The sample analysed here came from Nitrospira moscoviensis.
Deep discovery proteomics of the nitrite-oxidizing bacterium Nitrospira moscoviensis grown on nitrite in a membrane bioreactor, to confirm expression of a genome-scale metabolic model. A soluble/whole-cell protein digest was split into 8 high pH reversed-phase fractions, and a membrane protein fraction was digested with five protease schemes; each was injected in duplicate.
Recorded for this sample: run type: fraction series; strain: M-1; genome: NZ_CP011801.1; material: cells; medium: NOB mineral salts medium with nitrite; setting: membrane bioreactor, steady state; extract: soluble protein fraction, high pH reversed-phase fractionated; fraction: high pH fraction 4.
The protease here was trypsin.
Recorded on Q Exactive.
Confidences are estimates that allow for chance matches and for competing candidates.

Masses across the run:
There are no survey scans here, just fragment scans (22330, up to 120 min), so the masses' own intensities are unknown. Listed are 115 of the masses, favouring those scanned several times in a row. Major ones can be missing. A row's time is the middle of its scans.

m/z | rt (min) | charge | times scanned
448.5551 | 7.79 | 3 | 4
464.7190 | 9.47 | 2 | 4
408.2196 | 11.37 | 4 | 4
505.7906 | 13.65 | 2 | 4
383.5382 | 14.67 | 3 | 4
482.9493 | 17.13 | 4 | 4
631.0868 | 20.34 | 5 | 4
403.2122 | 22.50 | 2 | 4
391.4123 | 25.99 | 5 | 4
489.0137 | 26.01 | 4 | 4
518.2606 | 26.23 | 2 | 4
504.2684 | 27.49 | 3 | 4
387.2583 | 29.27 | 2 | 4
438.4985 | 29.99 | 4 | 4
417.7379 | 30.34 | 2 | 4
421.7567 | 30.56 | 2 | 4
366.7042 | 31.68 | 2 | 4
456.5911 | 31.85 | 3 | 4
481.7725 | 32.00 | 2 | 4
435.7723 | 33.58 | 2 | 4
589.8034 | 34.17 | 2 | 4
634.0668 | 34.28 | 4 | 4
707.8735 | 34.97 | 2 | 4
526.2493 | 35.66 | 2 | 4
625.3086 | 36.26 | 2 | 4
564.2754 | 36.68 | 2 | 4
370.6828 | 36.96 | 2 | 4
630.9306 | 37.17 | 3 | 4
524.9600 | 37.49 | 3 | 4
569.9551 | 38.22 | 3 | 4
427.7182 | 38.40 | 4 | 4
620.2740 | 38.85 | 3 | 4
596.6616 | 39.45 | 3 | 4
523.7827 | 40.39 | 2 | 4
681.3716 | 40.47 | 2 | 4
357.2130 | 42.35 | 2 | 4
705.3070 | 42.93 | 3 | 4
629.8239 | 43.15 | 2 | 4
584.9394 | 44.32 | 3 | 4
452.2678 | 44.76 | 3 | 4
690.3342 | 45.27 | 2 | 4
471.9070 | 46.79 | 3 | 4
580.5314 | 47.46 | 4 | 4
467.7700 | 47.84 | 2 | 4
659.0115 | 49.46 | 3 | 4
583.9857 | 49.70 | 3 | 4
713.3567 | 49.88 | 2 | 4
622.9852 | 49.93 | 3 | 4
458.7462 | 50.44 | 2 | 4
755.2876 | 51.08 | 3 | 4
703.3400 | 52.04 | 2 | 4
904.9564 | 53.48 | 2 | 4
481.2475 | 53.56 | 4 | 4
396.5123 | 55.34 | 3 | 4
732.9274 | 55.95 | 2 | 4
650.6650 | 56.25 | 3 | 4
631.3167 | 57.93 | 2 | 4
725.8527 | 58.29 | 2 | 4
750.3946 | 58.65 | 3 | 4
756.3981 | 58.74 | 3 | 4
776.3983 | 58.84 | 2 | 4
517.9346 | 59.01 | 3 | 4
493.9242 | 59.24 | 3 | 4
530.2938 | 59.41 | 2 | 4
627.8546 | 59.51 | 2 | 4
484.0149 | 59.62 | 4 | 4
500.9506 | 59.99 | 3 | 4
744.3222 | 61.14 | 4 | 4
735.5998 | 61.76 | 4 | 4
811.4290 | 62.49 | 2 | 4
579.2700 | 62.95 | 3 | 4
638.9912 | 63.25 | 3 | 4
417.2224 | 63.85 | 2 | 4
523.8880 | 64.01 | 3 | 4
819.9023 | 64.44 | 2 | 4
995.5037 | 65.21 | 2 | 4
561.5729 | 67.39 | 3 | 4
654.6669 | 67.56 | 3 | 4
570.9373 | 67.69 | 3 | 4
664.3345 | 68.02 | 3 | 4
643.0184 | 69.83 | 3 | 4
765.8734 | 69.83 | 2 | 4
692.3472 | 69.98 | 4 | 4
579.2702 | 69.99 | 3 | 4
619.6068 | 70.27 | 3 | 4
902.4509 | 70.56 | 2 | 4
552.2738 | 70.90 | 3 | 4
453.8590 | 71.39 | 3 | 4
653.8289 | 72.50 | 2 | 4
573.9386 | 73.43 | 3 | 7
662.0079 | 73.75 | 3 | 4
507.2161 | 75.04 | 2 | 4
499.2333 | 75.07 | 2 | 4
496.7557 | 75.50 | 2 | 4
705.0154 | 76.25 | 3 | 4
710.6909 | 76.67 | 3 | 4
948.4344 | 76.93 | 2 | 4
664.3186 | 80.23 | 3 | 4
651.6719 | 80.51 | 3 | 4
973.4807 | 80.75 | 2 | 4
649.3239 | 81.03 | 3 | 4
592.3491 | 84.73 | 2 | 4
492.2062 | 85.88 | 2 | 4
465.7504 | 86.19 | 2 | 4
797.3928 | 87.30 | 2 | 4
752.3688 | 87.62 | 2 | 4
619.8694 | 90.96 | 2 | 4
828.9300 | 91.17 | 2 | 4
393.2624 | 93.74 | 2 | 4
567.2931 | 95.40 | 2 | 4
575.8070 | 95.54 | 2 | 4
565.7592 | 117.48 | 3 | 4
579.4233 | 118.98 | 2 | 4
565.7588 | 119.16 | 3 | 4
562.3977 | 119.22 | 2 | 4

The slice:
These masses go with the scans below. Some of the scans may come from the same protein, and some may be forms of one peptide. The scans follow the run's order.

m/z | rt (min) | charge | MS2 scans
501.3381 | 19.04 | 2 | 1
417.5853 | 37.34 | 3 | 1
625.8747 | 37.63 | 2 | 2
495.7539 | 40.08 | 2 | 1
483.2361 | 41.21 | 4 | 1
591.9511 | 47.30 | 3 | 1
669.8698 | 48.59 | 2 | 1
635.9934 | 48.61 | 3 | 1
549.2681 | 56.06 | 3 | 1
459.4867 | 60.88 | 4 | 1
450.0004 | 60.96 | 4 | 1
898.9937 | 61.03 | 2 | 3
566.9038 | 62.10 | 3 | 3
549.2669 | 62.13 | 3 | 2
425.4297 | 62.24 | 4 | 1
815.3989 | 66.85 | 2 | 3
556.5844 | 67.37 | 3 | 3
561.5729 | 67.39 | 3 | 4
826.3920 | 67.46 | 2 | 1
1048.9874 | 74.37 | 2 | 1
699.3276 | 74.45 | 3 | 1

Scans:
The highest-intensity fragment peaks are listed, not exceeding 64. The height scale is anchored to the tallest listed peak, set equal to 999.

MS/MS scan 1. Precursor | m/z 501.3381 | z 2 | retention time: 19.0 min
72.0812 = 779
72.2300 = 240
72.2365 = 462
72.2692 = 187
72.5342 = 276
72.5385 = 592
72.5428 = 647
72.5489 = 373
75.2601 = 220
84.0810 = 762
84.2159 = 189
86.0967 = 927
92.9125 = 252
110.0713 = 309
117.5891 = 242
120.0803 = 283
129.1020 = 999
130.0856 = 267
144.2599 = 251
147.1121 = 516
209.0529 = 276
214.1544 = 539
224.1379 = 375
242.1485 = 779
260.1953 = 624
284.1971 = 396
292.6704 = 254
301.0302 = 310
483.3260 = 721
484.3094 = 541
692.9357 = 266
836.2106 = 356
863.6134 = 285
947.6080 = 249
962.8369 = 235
Top candidate: no reliable match

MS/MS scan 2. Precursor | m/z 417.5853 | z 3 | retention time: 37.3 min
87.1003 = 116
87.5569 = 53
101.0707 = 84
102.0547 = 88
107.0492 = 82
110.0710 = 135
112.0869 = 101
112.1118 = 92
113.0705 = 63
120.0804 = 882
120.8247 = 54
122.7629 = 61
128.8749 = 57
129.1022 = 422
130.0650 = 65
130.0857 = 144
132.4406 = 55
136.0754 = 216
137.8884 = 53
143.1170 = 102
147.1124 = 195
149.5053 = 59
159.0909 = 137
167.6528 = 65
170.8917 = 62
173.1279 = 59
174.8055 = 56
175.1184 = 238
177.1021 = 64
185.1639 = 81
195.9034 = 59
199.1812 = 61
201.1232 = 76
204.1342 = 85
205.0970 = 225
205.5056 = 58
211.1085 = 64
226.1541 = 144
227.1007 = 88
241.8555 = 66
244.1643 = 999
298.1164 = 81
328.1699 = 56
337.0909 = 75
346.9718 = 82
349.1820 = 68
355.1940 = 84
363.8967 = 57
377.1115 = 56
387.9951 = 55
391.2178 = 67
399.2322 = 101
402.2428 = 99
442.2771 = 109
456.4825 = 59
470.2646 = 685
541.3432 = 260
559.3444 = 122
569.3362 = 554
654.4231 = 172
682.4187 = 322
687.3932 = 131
Top candidate: RLEAVIVPEPK (0.99)
Peak identities: 102.0547 (E immonium), 112.0869 (R-17 immonium), 129.1022 (y1-18), 130.0857 (y1-17), 147.1124 (y1), 226.1541 (y2-18), 244.1643 (y2), 355.1940 (y3-18), 399.2322 (b3), 442.2771 (a4), 470.2646 (b4), 541.3432 (a5), 569.3362 (b5), 654.4231 (a6), 682.4187 (b6)

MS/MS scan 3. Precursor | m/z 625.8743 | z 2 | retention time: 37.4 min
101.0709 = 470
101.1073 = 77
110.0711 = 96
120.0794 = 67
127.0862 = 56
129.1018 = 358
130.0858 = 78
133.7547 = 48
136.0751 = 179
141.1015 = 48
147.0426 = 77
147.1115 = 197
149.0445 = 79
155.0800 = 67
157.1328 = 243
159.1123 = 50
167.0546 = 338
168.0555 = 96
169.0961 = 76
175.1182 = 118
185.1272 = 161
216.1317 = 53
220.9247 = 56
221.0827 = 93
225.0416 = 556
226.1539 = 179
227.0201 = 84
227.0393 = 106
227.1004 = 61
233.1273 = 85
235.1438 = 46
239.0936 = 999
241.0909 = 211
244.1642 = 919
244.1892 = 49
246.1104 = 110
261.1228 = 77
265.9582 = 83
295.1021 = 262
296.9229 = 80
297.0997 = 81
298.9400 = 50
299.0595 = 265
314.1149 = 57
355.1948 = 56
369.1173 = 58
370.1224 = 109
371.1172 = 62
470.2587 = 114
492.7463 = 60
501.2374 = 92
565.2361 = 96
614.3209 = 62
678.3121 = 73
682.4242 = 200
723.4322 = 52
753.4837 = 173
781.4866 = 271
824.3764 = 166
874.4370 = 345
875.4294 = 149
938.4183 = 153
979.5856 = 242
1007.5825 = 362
Same neutral mass as scan 2, at another charge and at about the same time. Recurring here: that scan's b6, y1 and y2.
Top candidate: RLEAVIVPEPK (0.90)
Peak identities: 101.1073 (K immonium), 129.1018 (y1-18), 130.0858 (y1-17), 147.1115 (y1), 226.1539 (y2-18), 244.1642 (y2), 355.1948 (y3-18), 470.2587 (y4), 682.4242 (b6), 781.4866 (b7), 979.5856 (a9), 1007.5825 (b9)

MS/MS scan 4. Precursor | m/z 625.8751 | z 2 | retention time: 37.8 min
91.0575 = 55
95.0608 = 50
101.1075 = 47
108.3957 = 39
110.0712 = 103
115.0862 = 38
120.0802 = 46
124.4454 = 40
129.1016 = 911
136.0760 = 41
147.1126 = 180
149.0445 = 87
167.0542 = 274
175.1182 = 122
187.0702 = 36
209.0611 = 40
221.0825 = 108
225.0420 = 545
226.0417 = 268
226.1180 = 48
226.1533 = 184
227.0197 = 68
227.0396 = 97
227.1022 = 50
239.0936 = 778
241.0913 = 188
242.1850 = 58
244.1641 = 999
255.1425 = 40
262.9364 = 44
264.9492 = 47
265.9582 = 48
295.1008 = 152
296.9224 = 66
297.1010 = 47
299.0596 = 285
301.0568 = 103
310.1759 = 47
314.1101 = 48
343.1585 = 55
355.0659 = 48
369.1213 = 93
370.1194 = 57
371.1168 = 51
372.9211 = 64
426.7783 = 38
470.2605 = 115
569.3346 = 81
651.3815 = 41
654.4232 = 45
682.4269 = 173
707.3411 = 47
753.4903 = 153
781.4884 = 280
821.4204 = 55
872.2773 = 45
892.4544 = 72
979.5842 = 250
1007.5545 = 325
The same neutral mass as scan 2, at another charge. Recurring here: scan 2's b5, b6, y1 and y2.
Top candidate: RLEAVIVPEPK (0.98)
Peak identities: 101.1075 (K immonium), 129.1016 (y1-18), 147.1126 (y1), 226.1533 (y2-18), 244.1641 (y2), 470.2605 (y4), 569.3346 (b5), 654.4232 (a6), 682.4269 (b6), 753.4903 (a7), 781.4884 (b7)

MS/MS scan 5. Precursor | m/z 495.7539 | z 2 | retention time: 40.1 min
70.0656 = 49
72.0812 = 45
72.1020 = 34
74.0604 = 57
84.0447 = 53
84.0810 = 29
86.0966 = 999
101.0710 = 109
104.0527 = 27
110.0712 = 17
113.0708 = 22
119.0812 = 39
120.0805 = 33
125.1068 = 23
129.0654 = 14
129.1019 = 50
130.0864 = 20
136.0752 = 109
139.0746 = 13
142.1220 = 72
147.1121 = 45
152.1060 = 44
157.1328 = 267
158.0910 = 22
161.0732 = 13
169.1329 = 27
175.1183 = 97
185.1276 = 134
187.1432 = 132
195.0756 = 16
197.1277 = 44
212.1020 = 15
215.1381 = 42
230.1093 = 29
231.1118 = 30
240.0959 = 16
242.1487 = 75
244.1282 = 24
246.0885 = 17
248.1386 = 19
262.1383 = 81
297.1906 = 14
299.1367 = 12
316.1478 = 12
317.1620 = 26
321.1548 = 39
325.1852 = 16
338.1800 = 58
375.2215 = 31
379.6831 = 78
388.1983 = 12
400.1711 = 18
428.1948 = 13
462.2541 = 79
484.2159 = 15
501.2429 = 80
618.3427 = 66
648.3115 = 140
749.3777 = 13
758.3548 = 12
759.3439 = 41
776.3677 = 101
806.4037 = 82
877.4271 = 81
Top candidate: LTQFYYR (0.99)
Peak identities: 74.0604 (T immonium), 84.0447 (Q-17 immonium), 86.0966 (L/I immonium), 101.0710 (Q immonium), 120.0805 (F immonium), 136.0752 (Y immonium), 158.0910 (y1-17), 175.1183 (y1), 187.1432 (a2), 197.1277 (b2-18), 215.1381 (b2), 316.1478 (y4-17^2), 321.1548 (y2-17), 325.1852 (b3-18), 338.1800 (y2), 484.2159 (y3-17), 501.2429 (y3), 648.3115 (y4), 759.3439 (y5-17), 776.3677 (y5)
Probably co-isolated: LAGMGVSIDK [z=2] - 147.1121 (y1), 185.1276 (b2), 242.1487 (b3), 262.1383 (y2), 375.2215 (y3), 462.2541 (y4), 618.3427 (y6), 749.3777 (y7), 806.4037 (y8)

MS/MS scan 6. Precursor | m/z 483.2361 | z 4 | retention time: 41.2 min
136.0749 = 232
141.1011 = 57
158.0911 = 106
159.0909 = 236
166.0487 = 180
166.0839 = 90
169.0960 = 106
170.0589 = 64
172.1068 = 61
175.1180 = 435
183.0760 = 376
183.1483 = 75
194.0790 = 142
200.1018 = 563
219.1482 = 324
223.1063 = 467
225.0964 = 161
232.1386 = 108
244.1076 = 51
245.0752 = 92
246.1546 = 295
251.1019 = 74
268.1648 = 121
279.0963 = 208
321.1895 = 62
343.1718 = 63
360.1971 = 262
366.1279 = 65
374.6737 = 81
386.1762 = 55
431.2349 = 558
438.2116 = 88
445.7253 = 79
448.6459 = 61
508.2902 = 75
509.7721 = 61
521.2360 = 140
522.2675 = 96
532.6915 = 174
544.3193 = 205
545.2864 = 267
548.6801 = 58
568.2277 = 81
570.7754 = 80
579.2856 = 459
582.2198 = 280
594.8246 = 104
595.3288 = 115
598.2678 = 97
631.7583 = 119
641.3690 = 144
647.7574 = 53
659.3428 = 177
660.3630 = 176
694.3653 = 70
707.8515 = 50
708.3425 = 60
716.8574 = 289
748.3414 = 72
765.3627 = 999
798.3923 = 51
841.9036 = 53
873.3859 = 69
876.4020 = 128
Top candidate: FVSYDEVAKASESQGRR picked at isotope +1 (0.90)
Peak identities: 136.0749 (Y immonium), 158.0911 (y1-17), 175.1180 (y1), 219.1482 (a2), 366.1279 (internal SYD), 445.7253 (y8^2), 509.7721 (y9^2), 545.2864 (y10^2), 594.8246 (y11^2), 595.3288 (y11^2 isotope), 659.3428 (y12^2), 707.8515 (y13-18^2), 708.3425 (y13-17^2), 716.8574 (y13^2), 798.3923 (y14^2), 841.9036 (y15^2)

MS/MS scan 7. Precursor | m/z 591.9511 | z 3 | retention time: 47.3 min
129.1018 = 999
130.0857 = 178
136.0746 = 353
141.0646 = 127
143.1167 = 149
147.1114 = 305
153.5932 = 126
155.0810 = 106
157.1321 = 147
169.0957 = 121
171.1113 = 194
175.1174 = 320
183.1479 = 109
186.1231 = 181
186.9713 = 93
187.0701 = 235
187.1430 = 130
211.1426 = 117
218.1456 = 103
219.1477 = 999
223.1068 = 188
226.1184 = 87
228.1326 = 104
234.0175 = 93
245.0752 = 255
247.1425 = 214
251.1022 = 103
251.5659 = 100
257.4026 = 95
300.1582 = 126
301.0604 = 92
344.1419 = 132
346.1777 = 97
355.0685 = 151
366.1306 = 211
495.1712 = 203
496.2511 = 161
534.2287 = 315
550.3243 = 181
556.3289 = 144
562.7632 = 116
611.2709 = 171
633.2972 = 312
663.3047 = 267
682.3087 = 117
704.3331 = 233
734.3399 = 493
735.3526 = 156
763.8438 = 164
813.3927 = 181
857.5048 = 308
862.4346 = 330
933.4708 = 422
Top candidate: FVSYDEVAKASESQGR picked at isotope +1 (0.90)
Peak identities: 136.0746 (Y immonium), 175.1174 (y1), 219.1477 (a2), 247.1425 (b2), 344.1419 (internal DEV), 366.1306 (internal SYD), 495.1712 (internal SYDE), 663.3047 (y6), 734.3399 (y7), 763.8438 (y14^2), 813.3927 (y15^2), 862.4346 (y8), 933.4708 (y9)

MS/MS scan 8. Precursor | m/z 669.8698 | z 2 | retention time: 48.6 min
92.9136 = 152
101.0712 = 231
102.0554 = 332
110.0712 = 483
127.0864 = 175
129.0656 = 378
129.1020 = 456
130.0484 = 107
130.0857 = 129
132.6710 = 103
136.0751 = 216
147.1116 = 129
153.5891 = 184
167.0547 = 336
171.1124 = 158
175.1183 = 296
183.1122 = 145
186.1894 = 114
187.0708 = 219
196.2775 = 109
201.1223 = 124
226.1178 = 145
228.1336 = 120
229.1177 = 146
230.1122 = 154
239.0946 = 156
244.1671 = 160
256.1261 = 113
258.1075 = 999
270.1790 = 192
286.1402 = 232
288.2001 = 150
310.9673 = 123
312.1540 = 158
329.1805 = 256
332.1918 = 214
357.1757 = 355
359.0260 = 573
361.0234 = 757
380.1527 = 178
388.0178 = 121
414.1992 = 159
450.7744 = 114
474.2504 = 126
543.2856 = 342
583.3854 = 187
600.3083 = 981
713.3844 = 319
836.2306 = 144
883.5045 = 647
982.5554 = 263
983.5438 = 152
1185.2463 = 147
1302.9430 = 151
Top candidate: AGEVVGLLGPNGAGK (0.99)
Peak identities: 101.0712 (a2), 102.0554 (E immonium), 129.0656 (b2), 129.1020 (y1-18), 130.0857 (y1-17), 147.1116 (y1), 230.1122 (a3), 258.1075 (b3), 270.1790 (internal VGL), 286.1402 (internal GEV), 329.1805 (a4), 332.1918 (y4), 357.1757 (b4), 543.2856 (y6), 600.3083 (y7), 713.3844 (y8), 883.5045 (y10), 982.5554 (y11)

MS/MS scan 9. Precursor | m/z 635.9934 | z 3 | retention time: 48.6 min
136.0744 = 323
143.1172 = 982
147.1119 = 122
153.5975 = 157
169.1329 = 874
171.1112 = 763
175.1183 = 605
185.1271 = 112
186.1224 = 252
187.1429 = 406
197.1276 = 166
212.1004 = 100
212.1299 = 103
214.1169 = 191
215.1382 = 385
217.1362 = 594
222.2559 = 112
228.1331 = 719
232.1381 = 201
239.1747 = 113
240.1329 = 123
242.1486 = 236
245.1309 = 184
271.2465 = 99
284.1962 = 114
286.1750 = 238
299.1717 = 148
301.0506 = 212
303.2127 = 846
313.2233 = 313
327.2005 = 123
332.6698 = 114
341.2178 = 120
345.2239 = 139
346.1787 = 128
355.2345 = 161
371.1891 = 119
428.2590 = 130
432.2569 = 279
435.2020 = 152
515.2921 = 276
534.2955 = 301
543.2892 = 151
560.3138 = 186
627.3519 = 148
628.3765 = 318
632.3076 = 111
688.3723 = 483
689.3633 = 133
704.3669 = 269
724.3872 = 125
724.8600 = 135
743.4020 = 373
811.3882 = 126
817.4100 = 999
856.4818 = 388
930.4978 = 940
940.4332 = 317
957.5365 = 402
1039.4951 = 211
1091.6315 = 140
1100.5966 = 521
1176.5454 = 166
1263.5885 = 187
Top candidate: IMTIAISHVEYETDKR (0.99)
Peak identities: 136.0744 (Y immonium), 175.1183 (y1), 217.1362 (a2), 245.1309 (b2), 286.1750 (internal TIA), 303.2127 (y2), 346.1787 (b3), 632.3076 (y10^2), 811.3882 (y6), 940.4332 (y7), 1039.4951 (y8), 1176.5454 (y9), 1263.5885 (y10)

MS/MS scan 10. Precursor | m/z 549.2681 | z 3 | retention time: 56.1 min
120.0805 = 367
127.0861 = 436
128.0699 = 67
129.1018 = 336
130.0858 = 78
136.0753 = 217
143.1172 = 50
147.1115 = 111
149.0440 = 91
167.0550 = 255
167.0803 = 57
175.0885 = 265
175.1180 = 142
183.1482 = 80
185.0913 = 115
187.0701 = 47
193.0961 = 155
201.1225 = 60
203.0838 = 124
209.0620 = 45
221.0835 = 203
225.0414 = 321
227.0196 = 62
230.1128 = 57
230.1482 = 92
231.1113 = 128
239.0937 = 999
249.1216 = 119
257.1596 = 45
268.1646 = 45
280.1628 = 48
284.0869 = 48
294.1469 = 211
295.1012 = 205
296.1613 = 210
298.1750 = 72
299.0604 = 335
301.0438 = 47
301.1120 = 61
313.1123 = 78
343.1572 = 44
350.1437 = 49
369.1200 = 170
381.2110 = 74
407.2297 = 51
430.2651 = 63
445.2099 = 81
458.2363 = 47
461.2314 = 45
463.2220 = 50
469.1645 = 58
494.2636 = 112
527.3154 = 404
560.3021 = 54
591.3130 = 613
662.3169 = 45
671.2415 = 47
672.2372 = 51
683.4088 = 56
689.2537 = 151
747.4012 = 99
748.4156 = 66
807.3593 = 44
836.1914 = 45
Top candidate: AMEGDQGPLGVPSIM[Oxidation]K (0.99)
Peak identities: 129.1018 (y1-18), 130.0858 (y1-17), 147.1115 (y1), 175.0885 (a2), 203.0838 (b2), 230.1482 (y2-64), 268.1646 (internal GPL), 280.1628 (internal PSI-18), 294.1469 (y2), 296.1613 (y5^2), 298.1750 (internal PSI), 301.1120 (internal GDQ), 407.2297 (y3), 430.2651 (y4-64), 445.2099 (internal PSIM[Oxidation]), 494.2636 (y4), 527.3154 (y5-64), 591.3130 (y5), 671.2415 (b7-18), 683.4088 (y7-64), 689.2537 (b7), 747.4012 (y7)

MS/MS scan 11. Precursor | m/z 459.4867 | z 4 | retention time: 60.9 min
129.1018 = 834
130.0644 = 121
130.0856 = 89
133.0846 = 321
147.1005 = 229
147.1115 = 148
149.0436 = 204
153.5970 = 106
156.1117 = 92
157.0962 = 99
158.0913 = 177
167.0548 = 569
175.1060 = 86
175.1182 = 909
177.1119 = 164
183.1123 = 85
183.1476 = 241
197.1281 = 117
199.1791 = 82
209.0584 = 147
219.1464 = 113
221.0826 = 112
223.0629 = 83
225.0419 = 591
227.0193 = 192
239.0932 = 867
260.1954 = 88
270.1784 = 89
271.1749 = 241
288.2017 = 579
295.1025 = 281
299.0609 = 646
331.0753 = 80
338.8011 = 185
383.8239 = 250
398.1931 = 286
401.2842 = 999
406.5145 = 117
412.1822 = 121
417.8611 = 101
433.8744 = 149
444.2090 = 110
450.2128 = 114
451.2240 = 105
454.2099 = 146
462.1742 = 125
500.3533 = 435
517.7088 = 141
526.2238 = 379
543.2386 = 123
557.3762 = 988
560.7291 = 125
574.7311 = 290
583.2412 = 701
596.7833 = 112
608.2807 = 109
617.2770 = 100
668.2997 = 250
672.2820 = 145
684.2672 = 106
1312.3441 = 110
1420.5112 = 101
Top candidate: KVLDEGQAGDNIGVLLR + a calcium ion in place of two protons (+37.947 Da) (site open) (0.40); or other (0.60)
Peak identities: 158.0913 (y1-17), 175.1182 (y1), 270.1784 (internal IGV), 271.1749 (y2-17), 288.2017 (y2), 401.2842 (y3), 500.3533 (y4), 517.7088 (b10-17^2), 526.2238 (b10^2), 557.3762 (y5), 574.7311 (b11-17^2), 583.2412 (b11^2), 668.2997 (b13^2)

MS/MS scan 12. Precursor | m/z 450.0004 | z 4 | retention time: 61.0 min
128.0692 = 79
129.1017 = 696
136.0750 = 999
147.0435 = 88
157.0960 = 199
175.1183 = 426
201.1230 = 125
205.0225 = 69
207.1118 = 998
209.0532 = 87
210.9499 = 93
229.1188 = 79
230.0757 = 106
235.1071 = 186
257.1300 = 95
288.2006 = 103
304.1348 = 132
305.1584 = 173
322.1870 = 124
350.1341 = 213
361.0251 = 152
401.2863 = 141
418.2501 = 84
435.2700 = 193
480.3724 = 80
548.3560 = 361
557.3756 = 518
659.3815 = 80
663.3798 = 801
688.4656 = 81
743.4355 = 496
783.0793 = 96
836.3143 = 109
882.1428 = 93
Top candidate: KVLDEGQAGDNIGVLLR (0.90)
Peak identities: 175.1183 (y1), 288.2006 (y2), 401.2863 (y3), 557.3756 (y5)
Probably co-isolated: AYDLLFR [z=2] - 235.1071 (b2), 322.1870 (y2), 350.1341 (b3), 435.2700 (y3), 548.3560 (y4), 663.3798 (y5)

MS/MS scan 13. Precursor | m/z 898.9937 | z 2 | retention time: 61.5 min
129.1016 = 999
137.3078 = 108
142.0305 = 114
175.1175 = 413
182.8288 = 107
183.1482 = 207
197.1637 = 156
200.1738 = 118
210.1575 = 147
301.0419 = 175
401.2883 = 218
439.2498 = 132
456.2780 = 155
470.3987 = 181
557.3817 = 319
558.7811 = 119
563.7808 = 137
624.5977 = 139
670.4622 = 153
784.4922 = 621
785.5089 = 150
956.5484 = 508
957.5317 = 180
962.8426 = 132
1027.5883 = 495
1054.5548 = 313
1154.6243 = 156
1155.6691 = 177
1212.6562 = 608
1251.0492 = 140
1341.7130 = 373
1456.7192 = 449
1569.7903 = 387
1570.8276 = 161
The same neutral mass as scan 12, in a different charge state and at about the same time. Recurring here: scan 12's y1, y3 and y5.
Top candidate: KVLDEGQAGDNIGVLLR (0.99)
Peak identities: 175.1175 (y1), 200.1738 (a2), 210.1575 (b2-18), 401.2883 (y3), 439.2498 (b4-17), 456.2780 (b4), 557.3817 (y5), 670.4622 (y6), 784.4922 (y7), 956.5484 (y9), 1027.5883 (y10), 1155.6691 (y11), 1212.6562 (y12), 1341.7130 (y13), 1456.7192 (y14)

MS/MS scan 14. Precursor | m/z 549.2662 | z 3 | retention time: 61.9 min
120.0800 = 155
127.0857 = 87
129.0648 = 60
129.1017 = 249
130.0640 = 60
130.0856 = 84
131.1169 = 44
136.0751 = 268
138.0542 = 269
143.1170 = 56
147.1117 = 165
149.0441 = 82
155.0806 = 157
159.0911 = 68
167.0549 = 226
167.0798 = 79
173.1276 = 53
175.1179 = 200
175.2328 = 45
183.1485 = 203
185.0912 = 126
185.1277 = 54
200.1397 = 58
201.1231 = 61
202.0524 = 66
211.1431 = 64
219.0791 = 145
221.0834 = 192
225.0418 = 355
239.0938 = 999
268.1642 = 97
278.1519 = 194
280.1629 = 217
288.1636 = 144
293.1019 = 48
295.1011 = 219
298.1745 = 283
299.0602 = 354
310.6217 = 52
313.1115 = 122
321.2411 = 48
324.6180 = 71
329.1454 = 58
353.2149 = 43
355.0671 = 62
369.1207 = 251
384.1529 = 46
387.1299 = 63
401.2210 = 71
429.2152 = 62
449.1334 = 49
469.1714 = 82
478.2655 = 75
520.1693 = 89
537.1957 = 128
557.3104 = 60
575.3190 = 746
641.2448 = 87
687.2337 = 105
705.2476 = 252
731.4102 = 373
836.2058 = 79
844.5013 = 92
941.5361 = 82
Top candidate: AM[Oxidation]EGDQGPLGVPSIMK (0.99)
Peak identities: 129.1017 (y1-18), 130.0856 (y1-17), 147.1117 (y1), 155.0806 (b2-64), 219.0791 (b2), 268.1642 (internal GPL), 278.1519 (y2), 280.1629 (internal PSI-18), 288.1636 (y5^2), 298.1745 (internal PSI), 387.1299 (b4-18), 429.2152 (internal PSIM), 449.1334 (internal M[Oxidation]EGD), 478.2655 (y4), 520.1693 (b5), 557.3104 (y5-18), 575.3190 (y5), 641.2448 (b7-64), 687.2337 (b7-18), 705.2476 (b7), 731.4102 (y7), 844.5013 (y8), 941.5361 (y9)

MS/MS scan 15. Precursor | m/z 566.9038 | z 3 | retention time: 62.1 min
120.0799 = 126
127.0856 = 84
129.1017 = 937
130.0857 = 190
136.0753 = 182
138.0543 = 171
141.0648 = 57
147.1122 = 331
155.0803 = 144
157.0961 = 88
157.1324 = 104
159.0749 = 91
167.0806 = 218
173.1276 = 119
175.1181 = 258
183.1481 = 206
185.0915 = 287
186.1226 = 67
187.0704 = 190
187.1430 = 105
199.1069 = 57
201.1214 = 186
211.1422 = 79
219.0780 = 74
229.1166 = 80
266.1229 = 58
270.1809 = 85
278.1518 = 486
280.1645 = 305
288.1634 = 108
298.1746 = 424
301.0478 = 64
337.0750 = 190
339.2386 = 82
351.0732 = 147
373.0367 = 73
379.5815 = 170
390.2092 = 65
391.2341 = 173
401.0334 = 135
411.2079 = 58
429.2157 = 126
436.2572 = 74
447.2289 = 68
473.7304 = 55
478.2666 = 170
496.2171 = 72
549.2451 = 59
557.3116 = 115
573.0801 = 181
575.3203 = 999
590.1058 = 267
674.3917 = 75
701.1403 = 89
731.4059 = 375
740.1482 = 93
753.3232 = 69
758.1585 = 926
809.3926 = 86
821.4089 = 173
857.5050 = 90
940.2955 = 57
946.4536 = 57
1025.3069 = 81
Against scan 14, this peptide measures about 52.91 Da heavier. Shared peaks include that scan's b2, y1, y2, y4, y5, y5^2 and y7. Moved by the same mass: scan 14's b5 to 573.0801, b7 to 758.1585.
Top candidate: AM[Oxidation]EGDQGPLGVPSIMK with an iron(III) ion in place of three protons (+52.911 Da); the site is not settled (0.90)
Peak identities: 129.1017 (y1-18), 130.0857 (y1-17), 147.1122 (y1), 155.0803 (b2-64), 157.0961 (internal GV), 167.0806 (internal PS-18), 173.1276 (internal SI-28), 183.1481 (internal PL-28), 185.0915 (internal PS), 201.1214 (internal SI), 211.1422 (internal PL), 219.0780 (b2), 270.1809 (internal LGV), 278.1518 (y2), 280.1645 (internal PSI-18), 288.1634 (y5^2), 298.1746 (internal PSI), 373.0367 (a3), 391.2341 (y3), 401.0334 (b3), 429.2157 (internal PSIM), 478.2666 (y4), 557.3116 (y5-18), 573.0801 (b5), 575.3203 (y5), 674.3917 (y6), 701.1403 (b6), 731.4059 (y7), 740.1482 (b7-18), 758.1585 (b7), 1025.3069 (b10)

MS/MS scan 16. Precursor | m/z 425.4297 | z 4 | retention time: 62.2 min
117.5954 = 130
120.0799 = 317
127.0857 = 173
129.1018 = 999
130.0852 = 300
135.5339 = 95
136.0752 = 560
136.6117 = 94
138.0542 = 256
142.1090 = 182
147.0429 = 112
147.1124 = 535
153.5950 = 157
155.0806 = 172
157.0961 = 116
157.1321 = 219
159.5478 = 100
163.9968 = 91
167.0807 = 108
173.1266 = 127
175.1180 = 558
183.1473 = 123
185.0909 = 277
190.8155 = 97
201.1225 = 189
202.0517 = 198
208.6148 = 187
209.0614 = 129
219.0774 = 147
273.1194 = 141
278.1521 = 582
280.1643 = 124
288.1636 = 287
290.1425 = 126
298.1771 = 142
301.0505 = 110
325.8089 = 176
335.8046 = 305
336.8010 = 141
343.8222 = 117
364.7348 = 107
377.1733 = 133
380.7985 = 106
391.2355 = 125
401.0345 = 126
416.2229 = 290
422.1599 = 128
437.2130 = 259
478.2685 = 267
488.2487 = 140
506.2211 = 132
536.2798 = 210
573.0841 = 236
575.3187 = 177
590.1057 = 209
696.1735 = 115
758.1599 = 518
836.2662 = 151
The same neutral mass as scan 15, in a different charge state and at about the same time. Recurring here: scan 15's b5, b7, y1, y2, y3, y4, y5 and y5^2.
Top candidate: AM[Oxidation]EGDQGPLGVPSIMK plus an iron(III) ion in place of three protons (+52.911 Da), site not determined (0.90)
Peak identities: 129.1018 (y1-18), 130.0852 (y1-17), 147.1124 (y1), 155.0806 (b2-64), 219.0774 (b2), 278.1521 (y2), 280.1643 (internal PSI-18), 288.1636 (y5^2), 298.1771 (internal PSI), 391.2355 (y3), 401.0345 (b3), 478.2685 (y4), 573.0841 (b5), 575.3187 (y5), 758.1599 (b7)

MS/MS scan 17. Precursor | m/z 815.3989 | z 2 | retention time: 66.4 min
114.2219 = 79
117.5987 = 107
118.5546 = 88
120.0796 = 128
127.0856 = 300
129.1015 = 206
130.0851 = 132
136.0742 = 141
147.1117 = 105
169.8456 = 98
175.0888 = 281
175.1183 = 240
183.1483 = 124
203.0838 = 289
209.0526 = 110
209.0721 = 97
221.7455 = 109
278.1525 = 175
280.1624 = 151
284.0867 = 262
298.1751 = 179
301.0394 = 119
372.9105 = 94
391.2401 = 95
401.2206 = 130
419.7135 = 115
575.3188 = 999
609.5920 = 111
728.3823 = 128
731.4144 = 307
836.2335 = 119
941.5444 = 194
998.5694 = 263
Relative to scan 14, the neutral mass is about 15.99 Da lighter. The peaks in common include scan 14's y1, y2, y5, y7 and y9. Moved by the same mass: scan 14's b2 to 203.0838.
Top candidate: AMEGDQGPLGVPSIMK (0.99)
Peak identities: 129.1015 (y1-18), 130.0851 (y1-17), 147.1117 (y1), 175.0888 (a2), 203.0838 (b2), 278.1525 (y2), 280.1624 (internal PSI-18), 298.1751 (internal PSI), 391.2401 (y3), 575.3188 (y5), 731.4144 (y7), 941.5444 (y9), 998.5694 (y10)

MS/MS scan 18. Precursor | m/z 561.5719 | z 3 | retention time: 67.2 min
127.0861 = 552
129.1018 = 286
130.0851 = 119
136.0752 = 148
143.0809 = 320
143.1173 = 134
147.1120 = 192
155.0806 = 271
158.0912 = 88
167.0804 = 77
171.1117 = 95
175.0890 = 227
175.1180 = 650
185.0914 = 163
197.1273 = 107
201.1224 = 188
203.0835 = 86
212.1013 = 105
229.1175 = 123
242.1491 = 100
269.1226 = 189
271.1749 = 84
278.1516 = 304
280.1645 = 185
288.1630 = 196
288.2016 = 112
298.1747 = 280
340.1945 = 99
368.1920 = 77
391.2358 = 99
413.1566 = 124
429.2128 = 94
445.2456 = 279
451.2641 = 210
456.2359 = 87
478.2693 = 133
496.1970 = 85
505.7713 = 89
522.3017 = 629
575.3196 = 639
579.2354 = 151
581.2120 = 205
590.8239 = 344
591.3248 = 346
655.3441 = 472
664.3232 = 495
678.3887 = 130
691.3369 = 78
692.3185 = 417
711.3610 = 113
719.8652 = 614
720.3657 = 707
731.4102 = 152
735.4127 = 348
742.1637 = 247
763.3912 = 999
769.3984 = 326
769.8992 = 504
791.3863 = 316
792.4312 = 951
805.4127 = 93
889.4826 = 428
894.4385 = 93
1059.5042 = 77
Top candidate: AMEGDQGPLGVPSIMK with an iron(III) ion in place of three protons (+52.911 Da) (unlocalised) (0.40); or other (0.60)
Peak identities: 129.1018 (y1-18), 130.0851 (y1-17), 147.1120 (y1), 175.0890 (a2), 203.0835 (b2), 278.1516 (y2), 288.1630 (y5^2), 391.2358 (y3), 478.2693 (y4), 575.3196 (y5), 731.4102 (y7), 742.1637 (b7)

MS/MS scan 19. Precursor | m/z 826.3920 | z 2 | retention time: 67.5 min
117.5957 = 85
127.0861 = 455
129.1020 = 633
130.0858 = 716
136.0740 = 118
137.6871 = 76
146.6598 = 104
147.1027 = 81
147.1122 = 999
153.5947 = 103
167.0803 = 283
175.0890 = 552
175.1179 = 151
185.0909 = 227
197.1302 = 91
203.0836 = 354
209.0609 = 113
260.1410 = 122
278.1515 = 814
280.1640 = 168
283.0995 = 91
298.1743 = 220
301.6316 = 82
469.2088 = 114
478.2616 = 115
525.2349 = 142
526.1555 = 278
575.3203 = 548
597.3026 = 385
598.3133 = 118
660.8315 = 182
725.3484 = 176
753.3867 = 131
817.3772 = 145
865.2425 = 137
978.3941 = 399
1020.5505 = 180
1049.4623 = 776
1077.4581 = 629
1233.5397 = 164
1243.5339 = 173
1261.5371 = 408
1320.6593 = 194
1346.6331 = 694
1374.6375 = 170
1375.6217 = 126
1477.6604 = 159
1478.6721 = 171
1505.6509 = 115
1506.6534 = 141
Against scan 17, the neutral mass is about 21.99 Da heavier. Shared peaks include scan 17's b2, y1, y2 and y5.
Top candidate: AMEGDQGPLGVPSIMK + a sodium ion in place of a proton (+21.982 Da) (site open) (0.90)
Peak identities: 129.1020 (y1-18), 130.0858 (y1-17), 147.1122 (y1), 167.0803 (internal PS-18), 175.0890 (a2), 185.0909 (internal PS), 203.0836 (b2), 260.1410 (y2-18), 278.1515 (y2), 280.1640 (internal PSI-18), 298.1743 (internal PSI), 478.2616 (y4), 526.1555 (b5), 575.3203 (y5), 660.8315 (y13^2), 725.3484 (y14^2), 817.3772 (p-18^2), 978.3941 (b10), 1049.4623 (a11), 1077.4581 (b11), 1233.5397 (a13), 1243.5339 (b13-18), 1261.5371 (b13), 1320.6593 (y13), 1346.6331 (a14), 1374.6375 (b14), 1505.6509 (b15), 1506.6534 (b15 isotope)

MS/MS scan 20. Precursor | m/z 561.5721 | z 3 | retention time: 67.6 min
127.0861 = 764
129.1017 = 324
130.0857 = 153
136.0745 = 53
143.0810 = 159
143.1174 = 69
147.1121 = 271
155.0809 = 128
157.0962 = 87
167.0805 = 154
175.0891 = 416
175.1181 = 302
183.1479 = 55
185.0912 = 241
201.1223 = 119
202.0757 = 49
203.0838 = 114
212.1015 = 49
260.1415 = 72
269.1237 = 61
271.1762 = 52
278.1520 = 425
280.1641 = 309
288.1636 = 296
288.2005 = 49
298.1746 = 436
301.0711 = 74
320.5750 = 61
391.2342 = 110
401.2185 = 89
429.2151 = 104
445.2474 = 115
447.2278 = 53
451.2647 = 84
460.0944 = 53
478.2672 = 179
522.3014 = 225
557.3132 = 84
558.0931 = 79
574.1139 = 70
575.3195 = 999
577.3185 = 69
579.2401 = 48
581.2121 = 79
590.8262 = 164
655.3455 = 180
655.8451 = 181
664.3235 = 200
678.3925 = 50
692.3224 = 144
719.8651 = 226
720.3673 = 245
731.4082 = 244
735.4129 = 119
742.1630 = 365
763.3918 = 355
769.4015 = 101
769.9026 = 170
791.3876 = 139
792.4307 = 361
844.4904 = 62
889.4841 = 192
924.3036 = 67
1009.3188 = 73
Relative to scan 15, this peptide measures about 16.00 Da lighter. Shared peaks include that scan's y1, y2, y3, y4, y5, y5^2 and y7. Moved by the same mass: that scan's b2 to 203.0838, b7 to 742.1630, b10 to 1009.3188.
Top candidate: AMEGDQGPLGVPSIMK and an iron(III) ion in place of three protons (+52.911 Da), position not fixed by the fragments (0.90)
Peak identities: 129.1017 (y1-18), 130.0857 (y1-17), 147.1121 (y1), 175.0891 (a2), 203.0838 (b2), 260.1415 (y2-18), 278.1520 (y2), 280.1641 (internal PSI-18), 288.1636 (y5^2), 298.1746 (internal PSI), 391.2342 (y3), 429.2151 (internal PSIM), 478.2672 (y4), 557.3132 (y5-18), 575.3195 (y5), 731.4082 (y7), 742.1630 (b7), 844.4904 (y8), 1009.3188 (b10)

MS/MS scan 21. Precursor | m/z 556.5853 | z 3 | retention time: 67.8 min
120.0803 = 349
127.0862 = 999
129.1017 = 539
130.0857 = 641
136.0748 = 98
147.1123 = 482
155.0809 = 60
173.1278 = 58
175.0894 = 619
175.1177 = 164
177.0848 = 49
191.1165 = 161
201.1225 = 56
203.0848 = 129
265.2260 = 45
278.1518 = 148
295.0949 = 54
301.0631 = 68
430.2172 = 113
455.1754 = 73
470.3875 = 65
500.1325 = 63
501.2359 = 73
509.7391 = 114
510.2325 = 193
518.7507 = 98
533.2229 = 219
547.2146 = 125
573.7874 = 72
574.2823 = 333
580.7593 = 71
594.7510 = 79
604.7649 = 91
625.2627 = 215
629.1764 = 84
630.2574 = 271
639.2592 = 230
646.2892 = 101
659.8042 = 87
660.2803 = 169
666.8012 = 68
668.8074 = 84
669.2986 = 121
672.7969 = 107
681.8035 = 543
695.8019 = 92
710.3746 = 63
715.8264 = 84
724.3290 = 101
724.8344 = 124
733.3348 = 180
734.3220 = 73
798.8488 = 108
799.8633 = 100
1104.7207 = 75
Top candidate: AMEGDQGPLGVPSIMK + a calcium ion in place of two protons (+37.947 Da) (site open) (0.40); or other (0.60)
Peak identities: 129.1017 (y1-18), 130.0857 (y1-17), 147.1123 (y1), 175.0894 (a2), 203.0848 (b2), 278.1518 (y2), 659.8042 (y13-18^2), 668.8074 (y13^2), 724.3290 (y14-18^2), 724.8344 (y14-18^2 isotope), 733.3348 (y14^2), 798.8488 (y15^2)

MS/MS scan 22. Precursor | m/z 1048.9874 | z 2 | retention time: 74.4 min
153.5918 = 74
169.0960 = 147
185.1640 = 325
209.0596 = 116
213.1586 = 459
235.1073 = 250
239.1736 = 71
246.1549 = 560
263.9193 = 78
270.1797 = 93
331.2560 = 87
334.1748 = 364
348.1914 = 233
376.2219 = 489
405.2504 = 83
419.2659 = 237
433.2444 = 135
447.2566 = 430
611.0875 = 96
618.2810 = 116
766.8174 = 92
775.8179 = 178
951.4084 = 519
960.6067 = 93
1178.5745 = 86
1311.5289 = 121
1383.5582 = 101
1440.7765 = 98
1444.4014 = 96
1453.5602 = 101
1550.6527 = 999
Top candidate: VIYAVPAAGGMDGFEAGEDAR picked at isotope +1 (0.90)
Peak identities: 169.0960 (internal PA), 185.1640 (a2), 213.1586 (b2), 235.1073 (internal YA), 246.1549 (y2), 334.1748 (internal YAV), 348.1914 (internal IYA), 376.2219 (b3), 419.2659 (a4), 447.2566 (b4), 618.2810 (y6), 766.8174 (y16-18^2), 775.8179 (y16^2), 951.4084 (y9), 1311.5289 (y13), 1550.6527 (y16)

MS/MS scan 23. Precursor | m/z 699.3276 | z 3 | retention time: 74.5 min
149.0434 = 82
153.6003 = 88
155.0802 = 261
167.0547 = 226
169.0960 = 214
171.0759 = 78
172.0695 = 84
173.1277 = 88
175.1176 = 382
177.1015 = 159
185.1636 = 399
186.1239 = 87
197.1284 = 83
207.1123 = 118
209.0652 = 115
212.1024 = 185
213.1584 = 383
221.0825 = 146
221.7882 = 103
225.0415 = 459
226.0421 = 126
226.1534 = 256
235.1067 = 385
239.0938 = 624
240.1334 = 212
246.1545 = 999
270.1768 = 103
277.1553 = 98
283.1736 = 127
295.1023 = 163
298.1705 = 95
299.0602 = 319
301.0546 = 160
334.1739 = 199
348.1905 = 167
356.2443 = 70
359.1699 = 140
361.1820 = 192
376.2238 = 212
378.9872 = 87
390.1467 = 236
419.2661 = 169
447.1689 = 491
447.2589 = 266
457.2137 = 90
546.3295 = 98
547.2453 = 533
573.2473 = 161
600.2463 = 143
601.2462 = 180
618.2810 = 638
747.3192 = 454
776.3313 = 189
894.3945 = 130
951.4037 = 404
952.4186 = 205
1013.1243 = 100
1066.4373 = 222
Top candidate: VIYAVPAAGGMDGFEAGEDAR (0.99)
Peak identities: 169.0960 (internal PA), 175.1176 (y1), 185.1636 (a2), 197.1284 (internal VP), 207.1123 (internal YA-28), 213.1584 (b2), 235.1067 (internal YA), 240.1334 (internal PAA), 246.1545 (y2), 277.1553 (internal IY), 334.1739 (internal YAV), 348.1905 (internal IYA), 361.1820 (y3), 376.2238 (b3), 419.2661 (a4), 447.2589 (b4), 546.3295 (b5), 547.2453 (y5), 601.2462 (y6-17), 618.2810 (y6), 747.3192 (y7), 894.3945 (y8), 951.4037 (y9), 1066.4373 (y10)

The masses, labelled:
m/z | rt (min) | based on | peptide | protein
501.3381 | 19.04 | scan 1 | unlabelled | -
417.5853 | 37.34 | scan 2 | RLEAVIVPEPK | Uncharacterized protein (A0A0K2GAB3)
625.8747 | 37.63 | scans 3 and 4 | RLEAVIVPEPK | Uncharacterized protein (A0A0K2GAB3)
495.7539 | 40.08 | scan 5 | LTQFYYR | Uncharacterized protein (A0A0K2GAB3)
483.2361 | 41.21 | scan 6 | FVSYDEVAKASESQGRR picked at isotope +1 | tufB
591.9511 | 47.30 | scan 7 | FVSYDEVAKASESQGR picked at isotope +1 | tufB
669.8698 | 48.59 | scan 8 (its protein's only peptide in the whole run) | AGEVVGLLGPNGAGK | lptB (rests on one peptide)
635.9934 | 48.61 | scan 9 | IMTIAISHVEYETDKR | tufB
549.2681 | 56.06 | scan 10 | AMEGDQGPLGVPSIM[Oxidation]K | tufB
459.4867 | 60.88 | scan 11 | KVLDEGQAGDNIGVLLR, carrying a calcium ion in place of two protons (+37.947 Da) at an undetermined site (only a guess) | tufB, if the peptide is right
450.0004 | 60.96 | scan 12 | KVLDEGQAGDNIGVLLR | tufB
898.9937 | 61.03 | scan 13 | KVLDEGQAGDNIGVLLR | tufB
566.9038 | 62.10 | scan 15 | AM[Oxidation]EGDQGPLGVPSIMK plus an iron(III) ion in place of three protons (+52.911 Da), site not determined | tufB
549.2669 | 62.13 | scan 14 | AM[Oxidation]EGDQGPLGVPSIMK | tufB
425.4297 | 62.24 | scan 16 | AM[Oxidation]EGDQGPLGVPSIMK and an iron(III) ion in place of three protons (+52.911 Da), position not fixed by the fragments | tufB
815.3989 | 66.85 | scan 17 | AMEGDQGPLGVPSIMK | tufB
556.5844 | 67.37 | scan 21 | AMEGDQGPLGVPSIMK with a calcium ion in place of two protons (+37.947 Da); the site is not settled (only a guess) | tufB, if the peptide is right
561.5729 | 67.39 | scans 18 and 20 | AMEGDQGPLGVPSIMK and an iron(III) ion in place of three protons (+52.911 Da), position not fixed by the fragments | tufB
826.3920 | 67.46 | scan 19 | AMEGDQGPLGVPSIMK plus a sodium ion in place of a proton (+21.982 Da), site not determined | tufB
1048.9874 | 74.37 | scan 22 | VIYAVPAAGGMDGFEAGEDAR picked at isotope +1 | Uncharacterized protein (A0A0K2GAB3)
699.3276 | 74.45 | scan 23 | VIYAVPAAGGMDGFEAGEDAR | Uncharacterized protein (A0A0K2GAB3)

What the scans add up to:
- Scans 2, 3, 4, 5, 22 and 23: 3 peptides of Uncharacterized protein (NITMOv2_1458, A0A0K2GAB3). These scans cover residues 172-199 and 255-265 of its 287 residues.
- Scans 6, 7, 9, 10, 12, 13, 14, 15, 16, 17, 19 and 20: 5 peptides of Elongation factor Tu (tufB, A0A0K2G9S8). These scans cover residues 44-60, 65-80, 183-198 and 271-287 of its 401 residues. Scans 11, 18 and 21 may belong here too.